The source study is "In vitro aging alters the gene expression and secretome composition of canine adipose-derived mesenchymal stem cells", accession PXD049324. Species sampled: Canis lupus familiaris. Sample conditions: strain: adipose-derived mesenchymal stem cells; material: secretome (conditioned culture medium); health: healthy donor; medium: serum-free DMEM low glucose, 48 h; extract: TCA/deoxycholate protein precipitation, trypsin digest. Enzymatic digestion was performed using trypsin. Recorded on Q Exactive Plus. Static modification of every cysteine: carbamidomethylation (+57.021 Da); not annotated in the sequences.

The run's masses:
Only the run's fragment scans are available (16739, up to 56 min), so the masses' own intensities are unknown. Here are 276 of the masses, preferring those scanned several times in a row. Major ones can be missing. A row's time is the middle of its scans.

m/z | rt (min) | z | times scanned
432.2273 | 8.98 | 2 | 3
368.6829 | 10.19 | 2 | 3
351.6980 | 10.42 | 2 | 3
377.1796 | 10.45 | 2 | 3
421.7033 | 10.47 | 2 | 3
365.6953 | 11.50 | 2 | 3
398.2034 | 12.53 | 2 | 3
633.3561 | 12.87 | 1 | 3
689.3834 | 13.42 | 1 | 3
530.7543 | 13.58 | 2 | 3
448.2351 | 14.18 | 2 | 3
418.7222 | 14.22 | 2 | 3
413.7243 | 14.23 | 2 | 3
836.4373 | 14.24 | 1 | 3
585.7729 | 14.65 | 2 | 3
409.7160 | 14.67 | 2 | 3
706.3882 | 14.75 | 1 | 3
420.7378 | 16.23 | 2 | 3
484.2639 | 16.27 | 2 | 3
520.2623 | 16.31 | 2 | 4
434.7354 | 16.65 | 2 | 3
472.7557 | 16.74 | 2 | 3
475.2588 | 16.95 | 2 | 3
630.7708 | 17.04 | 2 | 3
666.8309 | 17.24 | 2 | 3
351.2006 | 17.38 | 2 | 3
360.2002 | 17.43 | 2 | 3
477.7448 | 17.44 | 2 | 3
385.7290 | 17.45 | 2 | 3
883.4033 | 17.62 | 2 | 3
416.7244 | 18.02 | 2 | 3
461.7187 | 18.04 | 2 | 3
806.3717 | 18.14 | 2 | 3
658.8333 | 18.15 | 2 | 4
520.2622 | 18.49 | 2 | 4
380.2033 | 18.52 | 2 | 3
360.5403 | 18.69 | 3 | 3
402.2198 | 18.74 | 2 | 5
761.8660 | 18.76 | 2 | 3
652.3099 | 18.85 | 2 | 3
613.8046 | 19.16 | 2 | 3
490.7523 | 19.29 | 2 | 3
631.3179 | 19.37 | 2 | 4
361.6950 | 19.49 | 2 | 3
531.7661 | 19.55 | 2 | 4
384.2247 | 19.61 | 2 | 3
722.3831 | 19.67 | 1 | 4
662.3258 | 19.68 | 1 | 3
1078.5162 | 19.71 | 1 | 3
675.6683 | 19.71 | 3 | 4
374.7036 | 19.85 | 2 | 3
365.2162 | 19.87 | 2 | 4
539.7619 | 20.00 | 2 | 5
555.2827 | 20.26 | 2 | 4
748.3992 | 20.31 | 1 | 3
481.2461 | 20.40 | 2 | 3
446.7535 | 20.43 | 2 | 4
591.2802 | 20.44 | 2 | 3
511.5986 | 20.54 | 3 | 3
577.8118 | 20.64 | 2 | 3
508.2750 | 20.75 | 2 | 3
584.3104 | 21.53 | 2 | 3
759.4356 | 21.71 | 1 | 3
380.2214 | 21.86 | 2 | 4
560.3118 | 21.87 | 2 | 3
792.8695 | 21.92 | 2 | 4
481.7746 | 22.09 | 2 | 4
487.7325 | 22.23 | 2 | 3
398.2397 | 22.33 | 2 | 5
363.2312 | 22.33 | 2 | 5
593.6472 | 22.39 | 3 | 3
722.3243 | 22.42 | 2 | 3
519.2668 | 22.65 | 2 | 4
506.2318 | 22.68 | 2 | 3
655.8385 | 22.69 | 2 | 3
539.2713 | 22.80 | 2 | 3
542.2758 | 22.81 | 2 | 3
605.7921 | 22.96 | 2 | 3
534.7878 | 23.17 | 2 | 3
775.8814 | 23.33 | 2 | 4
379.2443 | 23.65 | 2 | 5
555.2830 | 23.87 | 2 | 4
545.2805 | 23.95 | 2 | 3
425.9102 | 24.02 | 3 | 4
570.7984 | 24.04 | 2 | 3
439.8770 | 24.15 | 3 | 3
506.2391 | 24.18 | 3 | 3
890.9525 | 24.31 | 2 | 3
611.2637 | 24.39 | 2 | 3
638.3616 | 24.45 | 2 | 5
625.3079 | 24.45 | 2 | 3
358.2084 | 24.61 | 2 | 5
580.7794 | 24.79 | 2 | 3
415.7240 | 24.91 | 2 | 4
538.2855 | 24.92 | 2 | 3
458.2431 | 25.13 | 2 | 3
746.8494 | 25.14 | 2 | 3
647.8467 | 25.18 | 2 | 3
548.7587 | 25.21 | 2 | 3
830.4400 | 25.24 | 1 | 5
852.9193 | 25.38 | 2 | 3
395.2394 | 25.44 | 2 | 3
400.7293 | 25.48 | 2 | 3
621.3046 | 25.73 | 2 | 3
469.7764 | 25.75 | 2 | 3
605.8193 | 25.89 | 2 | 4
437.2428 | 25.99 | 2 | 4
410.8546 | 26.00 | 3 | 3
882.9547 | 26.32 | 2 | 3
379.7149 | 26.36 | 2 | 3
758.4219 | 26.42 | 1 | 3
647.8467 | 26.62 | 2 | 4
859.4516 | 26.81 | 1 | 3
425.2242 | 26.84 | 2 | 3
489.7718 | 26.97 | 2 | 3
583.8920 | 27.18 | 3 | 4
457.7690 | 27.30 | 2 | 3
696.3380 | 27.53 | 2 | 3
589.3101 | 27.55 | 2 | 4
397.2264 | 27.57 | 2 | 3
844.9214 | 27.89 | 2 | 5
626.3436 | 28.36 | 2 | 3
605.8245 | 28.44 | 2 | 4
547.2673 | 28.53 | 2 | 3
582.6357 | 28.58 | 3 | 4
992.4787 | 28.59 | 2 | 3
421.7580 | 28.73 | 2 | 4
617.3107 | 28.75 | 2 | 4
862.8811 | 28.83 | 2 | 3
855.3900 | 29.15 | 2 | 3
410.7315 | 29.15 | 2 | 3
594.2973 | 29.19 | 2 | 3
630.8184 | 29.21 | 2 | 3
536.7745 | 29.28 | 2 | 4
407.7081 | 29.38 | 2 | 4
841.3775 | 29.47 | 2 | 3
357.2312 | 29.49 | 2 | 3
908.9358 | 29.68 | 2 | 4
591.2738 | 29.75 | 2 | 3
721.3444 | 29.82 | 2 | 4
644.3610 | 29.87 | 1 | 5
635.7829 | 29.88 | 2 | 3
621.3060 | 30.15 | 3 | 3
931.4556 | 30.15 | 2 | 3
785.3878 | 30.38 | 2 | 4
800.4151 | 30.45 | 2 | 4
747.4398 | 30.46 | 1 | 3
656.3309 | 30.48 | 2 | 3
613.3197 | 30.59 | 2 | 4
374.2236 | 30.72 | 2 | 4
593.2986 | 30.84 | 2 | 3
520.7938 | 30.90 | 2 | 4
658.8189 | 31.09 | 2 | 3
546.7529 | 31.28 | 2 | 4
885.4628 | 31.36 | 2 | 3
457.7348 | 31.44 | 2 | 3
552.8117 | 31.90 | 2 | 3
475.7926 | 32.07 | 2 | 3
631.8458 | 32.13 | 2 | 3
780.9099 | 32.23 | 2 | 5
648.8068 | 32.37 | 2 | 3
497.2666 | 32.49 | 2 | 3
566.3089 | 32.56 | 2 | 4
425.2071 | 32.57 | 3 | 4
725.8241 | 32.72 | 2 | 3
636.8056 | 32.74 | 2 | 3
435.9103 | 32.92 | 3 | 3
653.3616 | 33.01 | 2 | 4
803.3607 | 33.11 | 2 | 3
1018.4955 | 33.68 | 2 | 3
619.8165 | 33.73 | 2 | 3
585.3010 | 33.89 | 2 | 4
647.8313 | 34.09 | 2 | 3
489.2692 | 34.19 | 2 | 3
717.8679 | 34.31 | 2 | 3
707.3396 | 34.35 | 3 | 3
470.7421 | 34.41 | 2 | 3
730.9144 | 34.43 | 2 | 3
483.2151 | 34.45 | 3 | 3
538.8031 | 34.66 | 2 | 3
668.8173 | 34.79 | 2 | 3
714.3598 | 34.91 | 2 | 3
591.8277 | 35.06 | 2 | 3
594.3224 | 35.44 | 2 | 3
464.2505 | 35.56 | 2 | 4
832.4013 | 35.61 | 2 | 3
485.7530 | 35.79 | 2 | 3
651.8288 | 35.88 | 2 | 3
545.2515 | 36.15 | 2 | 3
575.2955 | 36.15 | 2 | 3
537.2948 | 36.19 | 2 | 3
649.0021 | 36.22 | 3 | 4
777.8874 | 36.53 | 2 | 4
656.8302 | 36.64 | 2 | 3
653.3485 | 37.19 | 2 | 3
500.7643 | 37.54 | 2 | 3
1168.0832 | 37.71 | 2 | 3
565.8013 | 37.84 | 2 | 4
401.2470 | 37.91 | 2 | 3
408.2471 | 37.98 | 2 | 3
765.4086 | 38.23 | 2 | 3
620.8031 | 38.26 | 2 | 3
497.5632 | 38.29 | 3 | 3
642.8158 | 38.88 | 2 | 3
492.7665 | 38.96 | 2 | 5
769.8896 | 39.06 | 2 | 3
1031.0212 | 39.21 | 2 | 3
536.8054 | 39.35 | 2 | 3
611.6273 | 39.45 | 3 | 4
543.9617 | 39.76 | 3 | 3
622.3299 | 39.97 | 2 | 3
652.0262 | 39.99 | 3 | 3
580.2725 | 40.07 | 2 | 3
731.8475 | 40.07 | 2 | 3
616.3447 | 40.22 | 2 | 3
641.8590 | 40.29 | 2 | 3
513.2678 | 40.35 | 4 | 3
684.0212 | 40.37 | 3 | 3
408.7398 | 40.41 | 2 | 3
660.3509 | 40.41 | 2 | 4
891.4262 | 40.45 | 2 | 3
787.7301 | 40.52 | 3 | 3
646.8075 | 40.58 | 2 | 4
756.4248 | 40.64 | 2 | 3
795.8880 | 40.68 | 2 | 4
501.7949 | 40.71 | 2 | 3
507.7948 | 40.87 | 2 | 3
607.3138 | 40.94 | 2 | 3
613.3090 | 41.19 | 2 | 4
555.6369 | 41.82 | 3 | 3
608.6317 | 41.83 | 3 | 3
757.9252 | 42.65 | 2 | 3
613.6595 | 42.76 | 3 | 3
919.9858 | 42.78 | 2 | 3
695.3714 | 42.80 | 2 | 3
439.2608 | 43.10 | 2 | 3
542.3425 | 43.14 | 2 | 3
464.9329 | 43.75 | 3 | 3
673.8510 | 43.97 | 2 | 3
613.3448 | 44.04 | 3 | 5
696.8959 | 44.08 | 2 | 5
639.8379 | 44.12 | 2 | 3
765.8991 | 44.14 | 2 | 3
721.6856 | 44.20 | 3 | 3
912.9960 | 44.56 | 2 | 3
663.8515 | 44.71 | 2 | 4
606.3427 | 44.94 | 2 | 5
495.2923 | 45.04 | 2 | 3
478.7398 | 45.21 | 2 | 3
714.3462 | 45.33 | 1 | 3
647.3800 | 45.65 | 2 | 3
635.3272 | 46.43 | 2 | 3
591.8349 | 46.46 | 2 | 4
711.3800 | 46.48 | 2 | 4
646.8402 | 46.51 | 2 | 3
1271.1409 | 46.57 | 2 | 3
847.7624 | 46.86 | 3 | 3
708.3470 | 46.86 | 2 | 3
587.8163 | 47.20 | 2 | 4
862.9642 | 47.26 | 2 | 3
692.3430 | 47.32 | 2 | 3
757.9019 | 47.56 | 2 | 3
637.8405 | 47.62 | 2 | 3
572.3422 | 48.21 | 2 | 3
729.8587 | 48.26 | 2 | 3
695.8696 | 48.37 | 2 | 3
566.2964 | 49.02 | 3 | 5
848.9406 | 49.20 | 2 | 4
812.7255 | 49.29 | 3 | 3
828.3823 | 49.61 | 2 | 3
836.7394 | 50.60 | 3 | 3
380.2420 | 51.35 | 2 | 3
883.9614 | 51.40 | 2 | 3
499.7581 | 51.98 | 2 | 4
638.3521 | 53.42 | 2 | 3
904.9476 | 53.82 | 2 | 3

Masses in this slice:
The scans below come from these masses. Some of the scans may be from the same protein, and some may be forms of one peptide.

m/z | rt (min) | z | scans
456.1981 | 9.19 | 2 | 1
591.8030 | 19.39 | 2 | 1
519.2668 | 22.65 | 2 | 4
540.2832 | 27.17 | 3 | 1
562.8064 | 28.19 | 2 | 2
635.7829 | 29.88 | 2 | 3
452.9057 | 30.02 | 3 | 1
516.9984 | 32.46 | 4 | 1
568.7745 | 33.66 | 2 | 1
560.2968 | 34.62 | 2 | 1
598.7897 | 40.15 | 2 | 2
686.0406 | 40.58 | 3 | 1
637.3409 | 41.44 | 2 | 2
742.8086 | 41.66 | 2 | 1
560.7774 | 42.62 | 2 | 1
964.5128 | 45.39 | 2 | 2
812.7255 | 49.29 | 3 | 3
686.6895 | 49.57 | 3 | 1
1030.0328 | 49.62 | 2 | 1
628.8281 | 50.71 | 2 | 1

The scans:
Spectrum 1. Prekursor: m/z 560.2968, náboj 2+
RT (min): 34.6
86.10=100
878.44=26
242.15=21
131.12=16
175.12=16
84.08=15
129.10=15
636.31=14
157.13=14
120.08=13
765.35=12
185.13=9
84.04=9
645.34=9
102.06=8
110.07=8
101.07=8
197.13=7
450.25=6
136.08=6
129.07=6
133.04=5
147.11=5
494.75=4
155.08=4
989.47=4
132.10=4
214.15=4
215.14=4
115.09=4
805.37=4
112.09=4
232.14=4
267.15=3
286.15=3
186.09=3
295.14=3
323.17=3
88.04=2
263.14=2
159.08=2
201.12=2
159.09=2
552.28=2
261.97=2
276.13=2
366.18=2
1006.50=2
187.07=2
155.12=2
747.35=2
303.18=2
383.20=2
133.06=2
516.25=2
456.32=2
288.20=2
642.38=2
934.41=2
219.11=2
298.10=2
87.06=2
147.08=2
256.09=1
Sequence: IQLEGEFQR, 0.90
Fragment ions: 84.04 = immonium E-H2O | 86.10 = immonium L/I | 101.07 = immonium Q | 102.06 = immonium E | 112.09 = immonium R-NH3 | 120.08 = immonium F | 159.08 = int(EG-CO) | 175.12 = y(1) | 187.07 = int(EG) | 214.15 = a(2) | 242.15 = b(2) | 276.13 = int(FQ) | 286.15 = y(2)-NH3 | 303.18 = y(2) | 450.25 = y(3) | 494.75 = y(8)-H2O++ | 636.31 = y(5) | 765.35 = y(6) | 878.44 = y(7) | 989.47 = y(8)-NH3 | 1006.50 = y(8)

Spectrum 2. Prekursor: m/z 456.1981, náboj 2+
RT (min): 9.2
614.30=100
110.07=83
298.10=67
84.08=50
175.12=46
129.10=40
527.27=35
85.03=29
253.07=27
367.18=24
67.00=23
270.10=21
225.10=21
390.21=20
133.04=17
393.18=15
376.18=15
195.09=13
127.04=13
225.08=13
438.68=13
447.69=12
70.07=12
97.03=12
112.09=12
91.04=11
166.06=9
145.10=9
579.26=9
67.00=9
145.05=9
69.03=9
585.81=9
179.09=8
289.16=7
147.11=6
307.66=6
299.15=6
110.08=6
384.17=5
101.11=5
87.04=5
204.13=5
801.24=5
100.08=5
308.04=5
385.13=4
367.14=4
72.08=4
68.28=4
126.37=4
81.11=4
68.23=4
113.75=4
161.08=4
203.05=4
Sequence: CHSHTNR, 0.99
Fragment ions: 110.07 = immonium H | 112.09 = immonium R-NH3 | 133.04 = a(1) | 175.12 = y(1) | 225.10 = int(HS) | 270.10 = a(2) | 289.16 = y(2) | 298.10 = b(2) | 307.66 = y(5)++ | 367.18 = y(6)-H2O++ | 376.18 = y(6)++ | 385.13 = b(3) | 390.21 = y(3) | 447.69 = precursor-NH3++ | 527.27 = y(4) | 614.30 = y(5)

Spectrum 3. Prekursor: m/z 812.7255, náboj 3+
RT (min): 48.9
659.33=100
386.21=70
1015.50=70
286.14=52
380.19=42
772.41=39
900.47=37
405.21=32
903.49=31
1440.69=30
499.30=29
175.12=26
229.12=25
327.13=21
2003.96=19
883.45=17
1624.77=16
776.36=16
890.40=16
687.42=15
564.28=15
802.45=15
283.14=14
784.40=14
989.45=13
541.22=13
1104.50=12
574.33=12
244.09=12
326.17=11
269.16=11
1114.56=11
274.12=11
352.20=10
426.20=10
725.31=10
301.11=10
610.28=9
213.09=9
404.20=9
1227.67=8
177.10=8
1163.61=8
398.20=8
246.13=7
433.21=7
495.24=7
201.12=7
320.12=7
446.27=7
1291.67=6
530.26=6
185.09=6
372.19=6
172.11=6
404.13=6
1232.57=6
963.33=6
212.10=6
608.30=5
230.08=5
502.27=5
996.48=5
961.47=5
Sequence: LDGFPPGQPSPDNVDQICLPNR, 0.99
Fragment ions: 175.12 = y(1) | 185.09 = int(PS) | 201.12 = a(2) | 212.10 = int(PN) | 213.09 = int(PD) | 229.12 = b(2) | 230.08 = int(DN) | 244.09 = int(DQ) | 246.13 = int(IC-CO) | 274.12 = int(IC) | 283.14 = int(PGQ) | 286.14 = b(3) | 320.12 = int(DGF) | 327.13 = int(PDN) | 380.19 = int(PPGQ) | 386.21 = y(3) | 405.21 = a(4) | 426.20 = int(PDNV) | 433.21 = b(4) | 499.30 = y(4) | 502.27 = a(5) | 530.26 = b(5) | 541.22 = int(PDNVD) | 564.28 = int(PPGQPS) | 610.28 = int(PSPDNV) | 659.33 = y(5) | 772.41 = y(6) | 883.45 = y(7)-NH3 | 900.47 = y(7) | 996.48 = b(10) | 1015.50 = y(8) | 1114.56 = y(9) | 1440.69 = y(12) | 1624.77 = y(14) | 2003.96 = y(18)

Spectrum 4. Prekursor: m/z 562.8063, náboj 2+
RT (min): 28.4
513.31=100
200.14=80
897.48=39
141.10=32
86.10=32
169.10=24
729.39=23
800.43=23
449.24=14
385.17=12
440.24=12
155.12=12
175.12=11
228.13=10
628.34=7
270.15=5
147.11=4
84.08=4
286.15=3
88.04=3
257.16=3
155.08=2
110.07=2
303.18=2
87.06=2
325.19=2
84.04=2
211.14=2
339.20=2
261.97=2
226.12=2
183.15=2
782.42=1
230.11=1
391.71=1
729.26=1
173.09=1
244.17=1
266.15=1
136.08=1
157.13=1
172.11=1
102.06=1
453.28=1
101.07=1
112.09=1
Sequence: NLPATDPIQR, 0.99
Fragment ions: 84.04 = immonium Q-NH3 | 86.10 = immonium L/I | 87.06 = a(1) | 88.04 = immonium D | 101.07 = immonium Q | 112.09 = immonium R-NH3 | 141.10 = int(PA-CO) | 155.08 = int(AT-H2O) | 169.10 = int(PA) | 173.09 = int(AT) | 175.12 = y(1) | 183.15 = int(LP-CO) | 200.14 = a(2) | 211.14 = int(LP) | 228.13 = b(2) | 270.15 = int(PAT) | 286.15 = y(2)-NH3 | 303.18 = y(2) | 325.19 = b(3) | 339.20 = int(PIQ) | 385.17 = int(PATD) | 391.71 = y(7)-H2O++ | 440.24 = y(8)-H2O++ | 449.24 = y(8)++ | 513.31 = y(4) | 628.34 = y(5) | 729.39 = y(6) | 782.42 = y(7)-H2O | 800.43 = y(7) | 897.48 = y(8)

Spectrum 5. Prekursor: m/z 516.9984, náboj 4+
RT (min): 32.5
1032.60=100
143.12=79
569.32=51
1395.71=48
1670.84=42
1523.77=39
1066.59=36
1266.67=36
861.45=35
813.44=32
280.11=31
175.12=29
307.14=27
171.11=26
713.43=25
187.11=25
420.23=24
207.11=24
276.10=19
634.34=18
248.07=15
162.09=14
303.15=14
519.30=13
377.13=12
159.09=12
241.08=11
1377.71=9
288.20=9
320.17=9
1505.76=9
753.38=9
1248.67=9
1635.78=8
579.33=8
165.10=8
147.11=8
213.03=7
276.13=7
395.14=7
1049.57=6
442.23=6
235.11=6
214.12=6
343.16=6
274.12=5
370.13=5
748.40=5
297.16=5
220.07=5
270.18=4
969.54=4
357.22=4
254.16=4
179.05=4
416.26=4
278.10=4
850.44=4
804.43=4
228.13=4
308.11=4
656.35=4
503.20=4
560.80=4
Sequence: FSCFQEEAPRPHYQLR, 0.99
Fragment ions: 175.12 = y(1) | 207.11 = a(2) | 220.07 = int(SC-CO) | 235.11 = b(2) | 248.07 = int(SC) | 254.16 = int(PR) | 276.13 = int(FQ) | 280.11 = int(CF-CO) | 288.20 = y(2) | 308.11 = int(CF) | 377.13 = b(3)-H2O | 395.14 = b(3) | 416.26 = y(3) | 560.80 = y(9)-NH3++ | 569.32 = y(9)++ | 579.33 = y(4) | 753.38 = y(12)-H2O++ | 813.44 = y(6) | 969.54 = y(7) | 1049.57 = y(8)-NH3 | 1066.59 = y(8) | 1248.67 = y(10)-H2O | 1266.67 = y(10) | 1377.71 = y(11)-H2O | 1395.71 = y(11) | 1505.76 = y(12)-H2O | 1523.77 = y(12) | 1670.84 = y(13)

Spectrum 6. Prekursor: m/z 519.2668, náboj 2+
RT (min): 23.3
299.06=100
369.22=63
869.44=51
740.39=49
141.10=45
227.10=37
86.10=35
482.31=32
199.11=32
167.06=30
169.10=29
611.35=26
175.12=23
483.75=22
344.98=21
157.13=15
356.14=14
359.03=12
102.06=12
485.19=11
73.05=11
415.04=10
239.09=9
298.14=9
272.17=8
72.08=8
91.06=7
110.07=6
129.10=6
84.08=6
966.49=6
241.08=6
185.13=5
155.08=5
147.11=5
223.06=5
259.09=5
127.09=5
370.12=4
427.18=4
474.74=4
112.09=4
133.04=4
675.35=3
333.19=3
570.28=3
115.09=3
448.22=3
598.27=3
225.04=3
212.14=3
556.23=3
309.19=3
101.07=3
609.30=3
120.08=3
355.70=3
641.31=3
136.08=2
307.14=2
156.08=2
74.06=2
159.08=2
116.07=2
Sequence: APEEELPPR, 0.99
Fragment ions: 86.10 = immonium L/I | 102.06 = immonium E | 112.09 = immonium R-NH3 | 141.10 = a(2) | 169.10 = b(2) | 175.12 = y(1) | 199.11 = int(PE-CO) | 227.10 = int(PE) | 241.08 = int(EE-H2O) | 259.09 = int(EE) | 272.17 = y(2) | 298.14 = b(3) | 356.14 = int(PEE) | 369.22 = y(3) | 427.18 = b(4) | 474.74 = y(8)-H2O++ | 482.31 = y(4) | 483.75 = y(8)++ | 485.19 = int(PEEE) | 556.23 = b(5) | 598.27 = int(PEEEL) | 611.35 = y(5) | 740.39 = y(6) | 869.44 = y(7) | 966.49 = y(8)

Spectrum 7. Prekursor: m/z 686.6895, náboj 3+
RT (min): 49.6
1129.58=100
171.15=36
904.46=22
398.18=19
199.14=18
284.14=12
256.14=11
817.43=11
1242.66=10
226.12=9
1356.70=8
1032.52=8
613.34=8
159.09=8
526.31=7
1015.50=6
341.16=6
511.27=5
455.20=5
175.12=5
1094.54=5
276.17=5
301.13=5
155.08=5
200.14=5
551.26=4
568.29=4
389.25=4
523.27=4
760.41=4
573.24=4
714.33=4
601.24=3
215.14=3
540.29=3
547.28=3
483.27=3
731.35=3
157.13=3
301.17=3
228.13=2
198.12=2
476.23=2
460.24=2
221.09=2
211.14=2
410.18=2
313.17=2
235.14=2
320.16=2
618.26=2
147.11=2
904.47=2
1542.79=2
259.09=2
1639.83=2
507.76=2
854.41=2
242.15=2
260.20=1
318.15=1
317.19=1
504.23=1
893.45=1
Sequence: VVYGPWNLPQSGFSHLTR, 0.99
Fragment ions: 155.08 = int(GP) | 159.09 = immonium W | 171.15 = a(2) | 175.12 = y(1) | 198.12 = int(PQ-CO) | 199.14 = b(2) | 200.14 = int(NL-CO) | 211.14 = int(LP) | 215.14 = int(LT) | 221.09 = int(YG) | 226.12 = int(PQ) | 228.13 = int(NL) | 256.14 = int(PW-CO) | 276.17 = y(2) | 284.14 = int(PW) | 301.13 = int(WN) | 318.15 = int(YGP) | 320.16 = int(VYG) | 341.16 = int(GPW) | 389.25 = y(3) | 398.18 = int(PWN) | 455.20 = int(GPWN) | 504.23 = int(YGPW) | 507.76 = y(9)-H2O++ | 511.27 = int(PWNL) | 526.31 = y(4) | 613.34 = y(5) | 760.41 = y(6) | 817.43 = y(7) | 904.46 = y(8) | 1015.50 = y(9)-NH3 | 1032.52 = y(9) | 1129.58 = y(10) | 1242.66 = y(11) | 1356.70 = y(12) | 1542.79 = y(13) | 1639.83 = y(14)

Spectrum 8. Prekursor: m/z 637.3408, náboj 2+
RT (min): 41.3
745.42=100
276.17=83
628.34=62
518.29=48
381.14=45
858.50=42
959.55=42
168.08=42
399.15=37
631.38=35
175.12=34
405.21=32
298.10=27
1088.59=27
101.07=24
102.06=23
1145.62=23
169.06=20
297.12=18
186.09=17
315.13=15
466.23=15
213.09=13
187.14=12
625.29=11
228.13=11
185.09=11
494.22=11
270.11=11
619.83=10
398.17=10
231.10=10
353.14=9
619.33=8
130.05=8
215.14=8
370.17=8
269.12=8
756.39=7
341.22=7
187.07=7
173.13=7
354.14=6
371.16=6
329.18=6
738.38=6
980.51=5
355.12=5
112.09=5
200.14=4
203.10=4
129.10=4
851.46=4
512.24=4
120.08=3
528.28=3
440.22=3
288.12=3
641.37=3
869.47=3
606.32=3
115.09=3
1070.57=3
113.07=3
Sequence: QGETLNLLETR, 0.99
Fragment ions: 101.07 = a(1) | 102.06 = immonium E | 112.09 = immonium R-NH3 | 168.08 = b(2)-H2O | 169.06 = b(2)-NH3 | 175.12 = y(1) | 186.09 = b(2) | 187.07 = int(GE) | 187.14 = int(TL-CO) | 200.14 = int(LN-CO) | 203.10 = int(ET-CO) | 213.09 = int(ET-H2O) | 215.14 = int(TL) | 228.13 = int(LN) | 231.10 = int(ET) | 270.11 = int(GET-H2O) | 276.17 = y(2) | 288.12 = int(GET) | 297.12 = b(3)-H2O | 298.10 = b(3)-NH3 | 315.13 = b(3) | 329.18 = int(TLN) | 341.22 = int(LNL) | 398.17 = b(4)-H2O | 399.15 = b(4)-NH3 | 405.21 = y(3) | 512.24 = b(5)-NH3 | 518.29 = y(4) | 625.29 = b(6)-H2O | 628.34 = precursor-H2O++ | 631.38 = y(5) | 738.38 = b(7)-H2O | 745.42 = y(6) | 756.39 = b(7) | 851.46 = b(8)-H2O | 858.50 = y(7) | 869.47 = b(8) | 959.55 = y(8) | 980.51 = b(9)-H2O | 1070.57 = y(9)-H2O | 1088.59 = y(9) | 1145.62 = y(10)

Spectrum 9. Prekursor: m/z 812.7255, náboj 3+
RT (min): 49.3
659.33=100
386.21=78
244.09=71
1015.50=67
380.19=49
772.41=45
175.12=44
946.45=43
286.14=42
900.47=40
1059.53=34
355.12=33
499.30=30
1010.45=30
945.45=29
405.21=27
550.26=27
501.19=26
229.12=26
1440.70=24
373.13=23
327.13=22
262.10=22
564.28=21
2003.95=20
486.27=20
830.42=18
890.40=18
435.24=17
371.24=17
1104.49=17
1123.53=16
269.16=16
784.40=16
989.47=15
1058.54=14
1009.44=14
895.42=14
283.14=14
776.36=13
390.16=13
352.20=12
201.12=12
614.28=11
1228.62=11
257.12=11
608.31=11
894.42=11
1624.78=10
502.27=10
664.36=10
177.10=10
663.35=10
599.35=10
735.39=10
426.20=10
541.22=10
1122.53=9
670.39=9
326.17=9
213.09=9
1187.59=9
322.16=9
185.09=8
Same precursor as scan 3 and at about the same time. Recurring here: that scan's y(4), y(5), y(6), y(7), y(8), y(12), y(14) and y(18).
Sequence: LDGFPPGQPSPDNVDQICLPNR, 0.99
Fragment ions: 175.12 = y(1) | 201.12 = a(2) | 229.12 = b(2) | 283.14 = int(PGQ) | 286.14 = b(3) | 327.13 = int(PDN) | 380.19 = int(PPGQ) | 386.21 = y(3) | 426.20 = int(PDNV) | 499.30 = y(4) | 541.22 = int(PDNVD) | 564.28 = int(PPGQPS) | 659.33 = y(5) | 772.41 = y(6) | 900.47 = y(7) | 945.45 = y(17)-NH3++ | 1015.50 = y(8) | 1228.62 = y(10) | 1440.70 = y(12) | 1624.78 = y(14) | 2003.95 = y(18)

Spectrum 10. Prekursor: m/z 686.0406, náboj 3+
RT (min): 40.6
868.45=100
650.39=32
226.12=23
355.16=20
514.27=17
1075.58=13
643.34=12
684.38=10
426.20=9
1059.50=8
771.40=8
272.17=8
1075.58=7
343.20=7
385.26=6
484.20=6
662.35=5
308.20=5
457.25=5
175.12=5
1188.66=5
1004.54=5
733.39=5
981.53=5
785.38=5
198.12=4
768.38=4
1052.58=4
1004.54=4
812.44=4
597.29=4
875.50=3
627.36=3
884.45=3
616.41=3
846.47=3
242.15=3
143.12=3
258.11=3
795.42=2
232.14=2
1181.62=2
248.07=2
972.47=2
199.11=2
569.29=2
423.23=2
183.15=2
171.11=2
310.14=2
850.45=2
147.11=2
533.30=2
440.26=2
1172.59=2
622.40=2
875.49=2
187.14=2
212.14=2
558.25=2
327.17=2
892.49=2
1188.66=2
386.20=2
Sequence: KVDPPLPQEAIPQEELPR, 0.99
Fragment ions: 175.12 = y(1) | 198.12 = int(PQ-CO) | 226.12 = int(PQ) | 258.11 = int(QE) | 272.17 = y(2) | 308.20 = int(PPL) | 310.14 = int(DPP) | 343.20 = b(3) | 355.16 = int(PQE) | 385.26 = y(3) | 386.20 = y(6)++ | 423.23 = b(4)-NH3 | 426.20 = int(PQEA) | 484.20 = int(PQEE) | 533.30 = int(PPLPQ) | 597.29 = int(PQEEL) | 622.40 = a(6) | 643.34 = y(5) | 650.39 = b(6) | 662.35 = int(PPLPQE) | 771.40 = y(6) | 868.45 = y(7) | 875.50 = b(8) | 981.53 = y(8) | 1004.54 = b(9) | 1052.58 = y(9) | 1075.58 = b(10) | 1181.62 = y(10) | 1188.66 = b(11)

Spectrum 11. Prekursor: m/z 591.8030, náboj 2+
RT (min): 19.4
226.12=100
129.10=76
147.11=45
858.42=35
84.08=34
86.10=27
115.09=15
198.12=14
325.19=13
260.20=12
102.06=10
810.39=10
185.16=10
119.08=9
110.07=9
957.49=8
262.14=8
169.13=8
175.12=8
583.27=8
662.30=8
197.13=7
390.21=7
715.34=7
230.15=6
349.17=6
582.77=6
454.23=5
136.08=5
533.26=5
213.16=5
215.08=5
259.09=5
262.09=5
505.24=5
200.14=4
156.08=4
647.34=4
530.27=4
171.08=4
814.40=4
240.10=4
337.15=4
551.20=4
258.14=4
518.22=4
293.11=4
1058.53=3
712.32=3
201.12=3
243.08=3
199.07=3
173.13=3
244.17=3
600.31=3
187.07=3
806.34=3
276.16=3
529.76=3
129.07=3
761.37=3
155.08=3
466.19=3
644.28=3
Sequence: PQVPVEQEEK, 0.99
Fragment ions: 84.08 = immonium K-NH3 | 102.06 = immonium E | 129.10 = y(1)-H2O | 147.11 = y(1) | 198.12 = a(2) | 226.12 = b(2) | 258.14 = y(2)-H2O | 276.16 = y(2) | 325.19 = b(3) | 454.23 = int(PVEQ) | 533.26 = y(4) | 583.27 = int(PVEQE) | 644.28 = y(5)-H2O | 662.30 = y(5) | 712.32 = int(PVEQEE) | 761.37 = y(6) | 858.42 = y(7) | 957.49 = y(8)

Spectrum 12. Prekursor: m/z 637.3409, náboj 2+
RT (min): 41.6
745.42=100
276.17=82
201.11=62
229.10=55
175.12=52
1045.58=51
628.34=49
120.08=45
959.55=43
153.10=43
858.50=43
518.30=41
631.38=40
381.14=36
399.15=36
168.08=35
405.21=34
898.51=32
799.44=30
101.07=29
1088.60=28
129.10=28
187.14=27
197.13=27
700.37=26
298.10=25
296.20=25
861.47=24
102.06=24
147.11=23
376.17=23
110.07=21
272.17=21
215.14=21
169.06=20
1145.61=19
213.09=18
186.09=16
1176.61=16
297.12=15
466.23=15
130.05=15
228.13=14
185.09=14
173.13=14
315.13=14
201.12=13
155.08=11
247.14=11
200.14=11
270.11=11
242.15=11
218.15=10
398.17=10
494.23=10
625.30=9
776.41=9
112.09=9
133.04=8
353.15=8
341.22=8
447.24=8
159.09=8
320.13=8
Same precursor as scan 8 and at about the same time. The peaks in common include scan 8's y(3), y(4), y(5), y(6), y(7), y(8), y(9) and y(10).
Sequence: QGETLNLLETR, 0.99
Fragment ions: 101.07 = a(1) | 102.06 = immonium E | 112.09 = immonium R-NH3 | 168.08 = b(2)-H2O | 169.06 = b(2)-NH3 | 175.12 = y(1) | 186.09 = b(2) | 187.14 = int(TL-CO) | 197.13 = int(TL-H2O) | 200.14 = int(LN-CO) | 215.14 = int(TL) | 228.13 = int(LN) | 276.17 = y(2) | 297.12 = b(3)-H2O | 298.10 = b(3)-NH3 | 315.13 = b(3) | 341.22 = int(LNL) | 398.17 = b(4)-H2O | 399.15 = b(4)-NH3 | 405.21 = y(3) | 518.30 = y(4) | 625.30 = b(6)-H2O | 628.34 = precursor-H2O++ | 631.38 = y(5) | 745.42 = y(6) | 858.50 = y(7) | 959.55 = y(8) | 1088.60 = y(9) | 1145.61 = y(10)

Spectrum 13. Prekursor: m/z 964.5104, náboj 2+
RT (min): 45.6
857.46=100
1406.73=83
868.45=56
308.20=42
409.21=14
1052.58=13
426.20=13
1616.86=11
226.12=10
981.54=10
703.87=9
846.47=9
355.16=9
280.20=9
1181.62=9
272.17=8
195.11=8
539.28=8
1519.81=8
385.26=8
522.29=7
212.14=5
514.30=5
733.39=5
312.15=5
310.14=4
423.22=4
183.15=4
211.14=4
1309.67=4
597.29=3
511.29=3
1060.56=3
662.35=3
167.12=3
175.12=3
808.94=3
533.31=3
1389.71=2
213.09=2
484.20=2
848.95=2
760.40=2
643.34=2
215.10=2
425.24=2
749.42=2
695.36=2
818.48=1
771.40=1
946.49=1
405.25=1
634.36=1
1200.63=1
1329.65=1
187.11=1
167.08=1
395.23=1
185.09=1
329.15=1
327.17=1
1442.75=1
Relative to scan 10, the neutral mass is about 128.09 Da lighter. Shared peaks include scan 10's y(2), y(3), y(5), y(6), y(7), y(8), y(9) and y(10). Moved by the same mass: that scan's b(3) to 215.10 (b(2) here), b(6) to 522.29 (b(5) here), b(11) to 1060.56 (b(10) here).
Sequence: VDPPLPQEAIPQEELPR, 0.99
Fragment ions: 167.12 = int(PP-CO) | 175.12 = y(1) | 183.15 = int(PL-CO) | 185.09 = int(DP-CO) | 187.11 = a(2) | 195.11 = int(PP) | 211.14 = int(PL) | 213.09 = int(DP) | 215.10 = b(2) | 226.12 = int(PQ) | 272.17 = y(2) | 308.20 = int(PPL) | 310.14 = int(DPP) | 312.15 = b(3) | 329.15 = int(QEA) | 355.16 = int(PQE) | 385.26 = y(3) | 405.25 = int(PPLP) | 409.21 = b(4) | 423.22 = int(DPPL) | 426.20 = int(PQEA) | 484.20 = int(PQEE) | 514.30 = y(4) | 522.29 = b(5) | 533.31 = int(PPLPQ) | 539.28 = int(PQEAI) | 597.29 = int(PQEEL) | 643.34 = y(5) | 662.35 = int(PPLPQE) | 695.36 = y(12)-NH3++ | 703.87 = y(12)++ | 760.40 = y(13)++ | 771.40 = y(6) | 808.94 = y(14)++ | 848.95 = y(15)-NH3++ | 857.46 = y(15)++ | 868.45 = y(7) | 981.54 = y(8) | 1052.58 = y(9) | 1060.56 = b(10) | 1181.62 = y(10) | 1309.67 = y(11) | 1389.71 = y(12)-NH3 | 1406.73 = y(12) | 1519.81 = y(13) | 1616.86 = y(14)

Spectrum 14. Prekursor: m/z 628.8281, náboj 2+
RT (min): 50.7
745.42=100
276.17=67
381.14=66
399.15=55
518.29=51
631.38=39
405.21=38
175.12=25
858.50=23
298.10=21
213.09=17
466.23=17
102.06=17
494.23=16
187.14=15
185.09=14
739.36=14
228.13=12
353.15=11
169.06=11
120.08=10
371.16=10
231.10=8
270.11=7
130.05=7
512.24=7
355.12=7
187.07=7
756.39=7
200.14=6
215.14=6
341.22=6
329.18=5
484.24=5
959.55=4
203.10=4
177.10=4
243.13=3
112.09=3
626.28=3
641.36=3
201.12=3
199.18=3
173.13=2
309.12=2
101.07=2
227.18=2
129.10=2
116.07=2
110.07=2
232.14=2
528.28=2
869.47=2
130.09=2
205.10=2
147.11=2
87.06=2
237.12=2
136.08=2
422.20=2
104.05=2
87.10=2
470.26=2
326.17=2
Against scan 8, this peptide measures about 17.03 Da lighter. The peaks in common include scan 8's y(1), y(2), y(3), y(4), y(5), y(6), y(7) and y(8). Shifted by that mass: that scan's b(2) to 169.06, b(3) to 298.10, b(7) to 739.36.
Sequence: (pyro)-QGETLNLLETR, 0.99
Fragment ions: 87.06 = immonium N | 101.07 = immonium Q | 102.06 = immonium E | 112.09 = immonium R-NH3 | 169.06 = b(2) | 175.12 = y(1) | 187.07 = int(GE) | 187.14 = int(TL-CO) | 199.18 = int(LL-CO) | 200.14 = int(LN-CO) | 203.10 = int(ET-CO) | 213.09 = int(ET-H2O) | 215.14 = int(TL) | 227.18 = int(LL) | 228.13 = int(LN) | 231.10 = int(ET) | 243.13 = int(LE) | 270.11 = a(3) | 276.17 = y(2) | 298.10 = b(3) | 329.18 = int(TLN) | 341.22 = int(LNL) | 371.16 = a(4) | 381.14 = b(4)-H2O | 399.15 = b(4) | 405.21 = y(3) | 470.26 = int(NLLE) | 484.24 = a(5) | 494.23 = b(5)-H2O | 512.24 = b(5) | 518.29 = y(4) | 626.28 = b(6) | 631.38 = y(5) | 739.36 = b(7) | 745.42 = y(6) | 858.50 = y(7) | 959.55 = y(8)

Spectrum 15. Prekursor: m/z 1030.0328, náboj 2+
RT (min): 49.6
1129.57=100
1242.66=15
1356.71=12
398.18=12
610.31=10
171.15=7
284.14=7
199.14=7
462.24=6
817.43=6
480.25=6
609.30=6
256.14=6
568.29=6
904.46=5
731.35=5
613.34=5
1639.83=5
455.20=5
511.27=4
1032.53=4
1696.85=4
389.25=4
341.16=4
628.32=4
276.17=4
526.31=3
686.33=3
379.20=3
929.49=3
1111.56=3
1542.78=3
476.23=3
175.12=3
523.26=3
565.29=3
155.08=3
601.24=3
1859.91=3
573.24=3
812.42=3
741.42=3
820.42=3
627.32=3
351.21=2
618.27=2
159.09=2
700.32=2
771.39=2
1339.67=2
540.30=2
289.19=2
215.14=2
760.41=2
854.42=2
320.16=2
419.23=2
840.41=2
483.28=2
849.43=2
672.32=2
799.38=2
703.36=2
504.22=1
Sequence: VVYGPWNLPQSGFSHLTR via the M+1 peak, 0.99
Fragment ions: 155.08 = int(GP) | 159.09 = immonium W | 171.15 = a(2) | 175.12 = y(1) | 199.14 = b(2) | 256.14 = int(PW-CO) | 276.17 = y(2) | 284.14 = int(PW) | 320.16 = int(VYG) | 341.16 = int(GPW) | 389.25 = y(3) | 398.18 = int(PWN) | 419.23 = b(4) | 455.20 = int(GPWN) | 504.22 = int(YGPW) | 511.27 = int(PWNL) | 526.31 = y(4) | 565.29 = y(10)++ | 613.34 = y(5) | 760.41 = y(6) | 799.38 = b(7)-NH3 | 817.43 = y(7) | 820.42 = y(14)++ | 840.41 = y(15)-NH3++ | 904.46 = y(8) | 929.49 = b(8) | 1032.53 = y(9) | 1111.56 = y(10)-H2O | 1129.57 = y(10) | 1242.66 = y(11) | 1339.67 = y(12)-NH3 | 1356.71 = y(12) | 1542.78 = y(13) | 1639.83 = y(14) | 1696.85 = y(15) | 1859.91 = y(16)

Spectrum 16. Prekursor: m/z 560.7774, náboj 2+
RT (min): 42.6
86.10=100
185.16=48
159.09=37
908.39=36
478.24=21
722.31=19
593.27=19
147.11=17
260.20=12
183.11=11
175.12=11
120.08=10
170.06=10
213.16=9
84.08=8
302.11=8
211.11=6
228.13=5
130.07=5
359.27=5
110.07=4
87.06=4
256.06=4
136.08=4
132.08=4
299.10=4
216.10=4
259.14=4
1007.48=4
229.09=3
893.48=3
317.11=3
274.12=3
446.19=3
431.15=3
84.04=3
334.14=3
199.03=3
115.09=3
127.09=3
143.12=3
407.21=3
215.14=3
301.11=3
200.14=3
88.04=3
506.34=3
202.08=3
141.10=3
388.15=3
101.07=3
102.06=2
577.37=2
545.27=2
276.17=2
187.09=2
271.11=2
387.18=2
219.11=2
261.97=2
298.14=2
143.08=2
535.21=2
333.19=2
Sequence: LVWEDAMTR, 0.99
Fragment ions: 84.04 = immonium E-H2O | 86.10 = immonium L/I | 88.04 = immonium D | 102.06 = immonium E | 159.09 = immonium W | 175.12 = y(1) | 185.16 = a(2) | 213.16 = b(2) | 259.14 = y(2)-NH3 | 276.17 = y(2) | 407.21 = y(3) | 446.19 = y(7)-NH3++ | 478.24 = y(4) | 593.27 = y(5) | 722.31 = y(6) | 908.39 = y(7)

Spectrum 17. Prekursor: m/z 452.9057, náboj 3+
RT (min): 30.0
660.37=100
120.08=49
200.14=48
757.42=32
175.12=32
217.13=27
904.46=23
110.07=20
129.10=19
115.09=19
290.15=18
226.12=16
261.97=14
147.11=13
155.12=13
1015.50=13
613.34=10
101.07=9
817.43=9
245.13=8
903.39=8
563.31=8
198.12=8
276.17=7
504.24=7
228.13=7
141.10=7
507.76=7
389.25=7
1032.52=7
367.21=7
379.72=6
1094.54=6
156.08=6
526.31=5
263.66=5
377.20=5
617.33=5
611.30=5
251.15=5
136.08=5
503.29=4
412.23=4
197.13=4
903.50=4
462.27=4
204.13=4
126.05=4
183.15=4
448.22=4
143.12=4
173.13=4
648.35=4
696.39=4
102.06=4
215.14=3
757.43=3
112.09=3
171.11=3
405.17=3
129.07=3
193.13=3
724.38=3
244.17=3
Relative to scan 7, the neutral mass is about 701.35 Da lighter. Shared peaks include scan 7's y(1), y(2), y(3), y(4), y(5), y(7), y(8) and y(9).
Sequence: NLPQSGFSHLTR, 0.99
Fragment ions: 101.07 = immonium Q | 110.07 = immonium H | 112.09 = immonium R-NH3 | 120.08 = immonium F | 175.12 = y(1) | 200.14 = a(2) | 228.13 = b(2) | 263.66 = y(4)++ | 276.17 = y(2) | 377.20 = y(10)+++ | 389.25 = y(3) | 507.76 = y(9)-H2O++ | 526.31 = y(4) | 613.34 = y(5) | 817.43 = y(7) | 904.46 = y(8) | 1015.50 = y(9)-NH3 | 1032.52 = y(9)

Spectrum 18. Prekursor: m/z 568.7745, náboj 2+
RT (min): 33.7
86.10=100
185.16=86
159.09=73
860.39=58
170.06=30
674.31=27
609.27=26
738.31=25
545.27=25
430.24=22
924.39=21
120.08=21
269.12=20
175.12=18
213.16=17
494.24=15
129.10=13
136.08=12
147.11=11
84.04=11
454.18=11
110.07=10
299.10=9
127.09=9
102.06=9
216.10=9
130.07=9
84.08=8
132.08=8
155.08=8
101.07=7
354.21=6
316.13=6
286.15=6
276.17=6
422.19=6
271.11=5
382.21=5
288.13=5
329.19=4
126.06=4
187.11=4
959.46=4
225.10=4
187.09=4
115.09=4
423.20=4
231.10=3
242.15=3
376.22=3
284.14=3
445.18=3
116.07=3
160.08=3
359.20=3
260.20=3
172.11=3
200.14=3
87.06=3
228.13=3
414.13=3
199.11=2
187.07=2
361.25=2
Relative to scan 16, this peptide measures about 15.99 Da heavier. Shared peaks include that scan's b(2), y(1) and y(2). Moved by the same mass: that scan's y(3) to 423.20, y(4) to 494.24, y(5) to 609.27, y(6) to 738.31, y(7) to 924.39.
Sequence: LVWEDAM(ox)TR, 0.99
Fragment ions: 84.04 = immonium E-H2O | 86.10 = immonium L/I | 102.06 = immonium E | 159.09 = immonium W | 175.12 = y(1) | 185.16 = a(2) | 187.07 = int(DA) | 213.16 = b(2) | 276.17 = y(2) | 286.15 = int(VW) | 288.13 = int(WE-CO) | 316.13 = int(WE) | 359.20 = y(3)-CH4SO | 423.20 = y(3) | 430.24 = y(4)-CH4SO | 454.18 = y(7)-NH3++ | 494.24 = y(4) | 545.27 = y(5)-CH4SO | 609.27 = y(5) | 674.31 = y(6)-CH4SO | 738.31 = y(6) | 860.39 = y(7)-CH4SO | 924.39 = y(7) | 959.46 = y(8)-CH4SO

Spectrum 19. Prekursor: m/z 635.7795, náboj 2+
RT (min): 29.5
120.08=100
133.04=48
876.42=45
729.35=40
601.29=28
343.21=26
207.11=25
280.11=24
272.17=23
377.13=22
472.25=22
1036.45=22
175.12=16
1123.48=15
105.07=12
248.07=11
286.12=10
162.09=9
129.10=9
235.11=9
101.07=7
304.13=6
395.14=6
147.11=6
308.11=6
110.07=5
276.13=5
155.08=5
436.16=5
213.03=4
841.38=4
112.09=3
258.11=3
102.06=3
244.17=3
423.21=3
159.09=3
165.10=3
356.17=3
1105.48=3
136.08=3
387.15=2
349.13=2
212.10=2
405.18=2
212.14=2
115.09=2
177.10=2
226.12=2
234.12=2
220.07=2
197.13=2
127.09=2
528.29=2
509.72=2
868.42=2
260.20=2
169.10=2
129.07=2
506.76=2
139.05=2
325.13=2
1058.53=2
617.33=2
Compared with scan 5, the neutral mass is about 794.42 Da lighter. Recurring here: that scan's b(2), b(3) and y(1). Moved by the same mass: that scan's y(8) to 272.17 (y(2) here), y(10) to 472.25 (y(4) here), y(11) to 601.29 (y(5) here), y(12) to 729.35 (y(6) here), y(13) to 876.42 (y(7) here).
Sequence: FSCFQEEAPR, 0.99
Fragment ions: 101.07 = immonium Q | 102.06 = immonium E | 112.09 = immonium R-NH3 | 120.08 = immonium F | 133.04 = immonium C(cam) | 169.10 = int(AP) | 175.12 = y(1) | 207.11 = a(2) | 220.07 = int(SC-CO) | 235.11 = b(2) | 248.07 = int(SC) | 258.11 = int(QE) | 272.17 = y(2) | 276.13 = int(FQ) | 280.11 = int(CF-CO) | 308.11 = int(CF) | 343.21 = y(3) | 356.17 = y(6)-H2O++ | 377.13 = b(3)-H2O | 387.15 = int(QEE) | 395.14 = b(3) | 405.18 = int(FQE) | 436.16 = int(CFQ) | 472.25 = y(4) | 509.72 = y(8)-H2O++ | 601.29 = y(5) | 729.35 = y(6) | 876.42 = y(7) | 1036.45 = y(8) | 1105.48 = y(9)-H2O | 1123.48 = y(9)

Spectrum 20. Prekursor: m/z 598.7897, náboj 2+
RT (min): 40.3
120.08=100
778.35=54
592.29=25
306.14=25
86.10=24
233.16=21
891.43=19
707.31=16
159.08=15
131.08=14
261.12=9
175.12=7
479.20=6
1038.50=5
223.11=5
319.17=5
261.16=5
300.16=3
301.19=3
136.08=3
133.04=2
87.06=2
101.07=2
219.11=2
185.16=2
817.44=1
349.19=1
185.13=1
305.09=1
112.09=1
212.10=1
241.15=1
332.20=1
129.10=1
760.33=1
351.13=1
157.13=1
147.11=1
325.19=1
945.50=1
Sequence: SAFIADLCGSR, 0.99
Fragment ions: 86.10 = immonium L/I | 112.09 = immonium R-NH3 | 120.08 = immonium F | 131.08 = a(2) | 133.04 = immonium C(cam) | 157.13 = int(IA-CO) | 159.08 = b(2) | 175.12 = y(1) | 185.13 = int(IA) | 219.11 = int(AF) | 233.16 = int(FI-CO) | 261.16 = int(FI) | 300.16 = int(IAD) | 305.09 = int(CGS) | 306.14 = b(3) | 319.17 = y(3) | 332.20 = int(AFI) | 479.20 = y(4) | 592.29 = y(5) | 707.31 = y(6) | 760.33 = y(7)-H2O | 778.35 = y(7) | 891.43 = y(8) | 1038.50 = y(9)

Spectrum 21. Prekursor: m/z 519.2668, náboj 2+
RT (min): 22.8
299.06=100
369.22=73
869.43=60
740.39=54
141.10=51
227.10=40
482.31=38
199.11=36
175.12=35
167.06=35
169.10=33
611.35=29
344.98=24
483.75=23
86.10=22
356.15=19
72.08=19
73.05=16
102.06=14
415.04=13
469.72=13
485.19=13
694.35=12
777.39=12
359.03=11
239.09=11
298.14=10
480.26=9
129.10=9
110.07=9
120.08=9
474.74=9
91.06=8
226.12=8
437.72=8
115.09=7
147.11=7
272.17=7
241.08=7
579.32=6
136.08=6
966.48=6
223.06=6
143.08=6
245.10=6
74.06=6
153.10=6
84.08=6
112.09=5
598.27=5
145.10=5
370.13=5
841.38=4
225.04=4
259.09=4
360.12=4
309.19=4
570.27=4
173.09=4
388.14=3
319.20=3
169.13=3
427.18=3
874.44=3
Same precursor as scan 6 and at about the same time. The peaks in common include that scan's y(2), y(3), y(4), y(5), y(6), y(7), y(8) and y(8)++.
Sequence: APEEELPPR, 0.99
Fragment ions: 86.10 = immonium L/I | 102.06 = immonium E | 112.09 = immonium R-NH3 | 141.10 = a(2) | 169.10 = b(2) | 175.12 = y(1) | 199.11 = int(PE-CO) | 227.10 = int(PE) | 241.08 = int(EE-H2O) | 259.09 = int(EE) | 272.17 = y(2) | 298.14 = b(3) | 356.15 = int(PEE) | 369.22 = y(3) | 370.13 = int(EEE-H2O) | 388.14 = int(EEE) | 427.18 = b(4) | 474.74 = y(8)-H2O++ | 482.31 = y(4) | 483.75 = y(8)++ | 485.19 = int(PEEE) | 598.27 = int(PEEEL) | 611.35 = y(5) | 740.39 = y(6) | 869.43 = y(7) | 966.48 = y(8)

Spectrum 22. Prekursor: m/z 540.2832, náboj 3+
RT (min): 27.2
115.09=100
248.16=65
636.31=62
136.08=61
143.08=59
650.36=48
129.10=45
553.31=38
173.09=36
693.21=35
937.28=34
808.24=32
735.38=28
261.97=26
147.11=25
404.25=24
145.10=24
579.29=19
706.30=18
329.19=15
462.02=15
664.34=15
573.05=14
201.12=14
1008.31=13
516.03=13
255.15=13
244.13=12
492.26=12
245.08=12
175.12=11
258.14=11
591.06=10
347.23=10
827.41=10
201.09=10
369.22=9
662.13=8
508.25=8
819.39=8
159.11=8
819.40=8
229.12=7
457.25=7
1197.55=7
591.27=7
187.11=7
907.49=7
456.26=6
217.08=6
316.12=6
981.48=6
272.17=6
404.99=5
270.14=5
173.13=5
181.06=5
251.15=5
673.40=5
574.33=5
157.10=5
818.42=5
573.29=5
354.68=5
Sequence: HIQEVGYAAPPSPPR, 0.99
Fragment ions: 136.08 = immonium Y | 175.12 = y(1) | 251.15 = b(2) | 255.15 = y(2)-NH3 | 272.17 = y(2) | 369.22 = y(3) | 456.26 = y(4) | 508.25 = b(4) | 553.31 = y(5) | 573.29 = b(11)-H2O++ | 650.36 = y(6) | 664.34 = b(6) | 827.41 = b(7)

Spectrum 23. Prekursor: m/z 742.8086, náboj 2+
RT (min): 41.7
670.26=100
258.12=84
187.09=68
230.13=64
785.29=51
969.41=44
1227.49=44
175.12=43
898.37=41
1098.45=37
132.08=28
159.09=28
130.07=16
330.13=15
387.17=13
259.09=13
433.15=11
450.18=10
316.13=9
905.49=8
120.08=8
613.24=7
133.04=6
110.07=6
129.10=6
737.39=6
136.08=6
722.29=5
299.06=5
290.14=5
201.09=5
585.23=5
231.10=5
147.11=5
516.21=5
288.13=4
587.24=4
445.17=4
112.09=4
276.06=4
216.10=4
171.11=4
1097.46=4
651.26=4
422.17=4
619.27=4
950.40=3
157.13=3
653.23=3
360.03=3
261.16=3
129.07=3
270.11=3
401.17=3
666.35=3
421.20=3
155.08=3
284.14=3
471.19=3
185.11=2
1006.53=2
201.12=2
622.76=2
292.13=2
Sequence: AWEEALDGYCDR, 0.99
Fragment ions: 112.09 = immonium R-NH3 | 133.04 = immonium C(cam) | 136.08 = immonium Y | 159.09 = immonium W | 175.12 = y(1) | 201.09 = int(EA) | 230.13 = a(2) | 231.10 = int(EE-CO) | 258.12 = b(2) | 259.09 = int(EE) | 276.06 = int(CD) | 288.13 = int(WE-CO) | 290.14 = y(2) | 316.13 = int(WE) | 330.13 = int(EEA) | 387.17 = b(3) | 433.15 = y(3)-NH3 | 445.17 = int(WEE) | 450.18 = y(3) | 516.21 = b(4) | 587.24 = b(5) | 613.24 = y(4) | 653.23 = y(5)-NH3 | 670.26 = y(5) | 785.29 = y(6) | 898.37 = y(7) | 969.41 = y(8) | 1098.45 = y(9) | 1227.49 = y(10)

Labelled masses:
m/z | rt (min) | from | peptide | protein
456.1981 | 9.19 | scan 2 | CHSHTNR | ECM1
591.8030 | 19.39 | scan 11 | PQVPVEQEEK | a variant or close relative of ECM1
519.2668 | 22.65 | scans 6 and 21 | APEEELPPR | ECM1
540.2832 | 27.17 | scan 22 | HIQEVGYAAPPSPPR | ECM1
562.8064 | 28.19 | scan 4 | NLPATDPIQR | ECM1
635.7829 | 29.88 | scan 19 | FSCFQEEAPR | ECM1
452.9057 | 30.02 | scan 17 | NLPQSGFSHLTR | ECM1
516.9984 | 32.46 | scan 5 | FSCFQEEAPRPHYQLR | ECM1
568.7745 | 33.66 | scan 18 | LVWEDAM(ox)TR | ECM1
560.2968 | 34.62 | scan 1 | IQLEGEFQR | ECM1
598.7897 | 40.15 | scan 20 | SAFIADLCGSR | ECM1
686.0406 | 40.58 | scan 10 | KVDPPLPQEAIPQEELPR | ECM1
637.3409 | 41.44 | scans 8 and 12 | QGETLNLLETR | ECM1
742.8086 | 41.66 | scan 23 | AWEEALDGYCDR | a variant or close relative of ECM1
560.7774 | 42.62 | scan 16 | LVWEDAMTR | ECM1
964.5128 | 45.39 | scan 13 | VDPPLPQEAIPQEELPR | ECM1
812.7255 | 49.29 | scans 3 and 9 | LDGFPPGQPSPDNVDQICLPNR | ECM1
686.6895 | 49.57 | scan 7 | VVYGPWNLPQSGFSHLTR | ECM1
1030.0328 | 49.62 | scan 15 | VVYGPWNLPQSGFSHLTR via the M+1 peak | ECM1
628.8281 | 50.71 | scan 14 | (pyro)-QGETLNLLETR | ECM1

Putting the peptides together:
- Scans 1, 2, 3, 4, 5, 6, 7, 8, 9, 10, 11, 12, 13, 14, 15, 16, 17, 18, 19, 20, 21, 22 and 23: 17 peptides of Extracellular matrix protein 1 (ECM1, A0A8I3P5P0) or of its close relatives.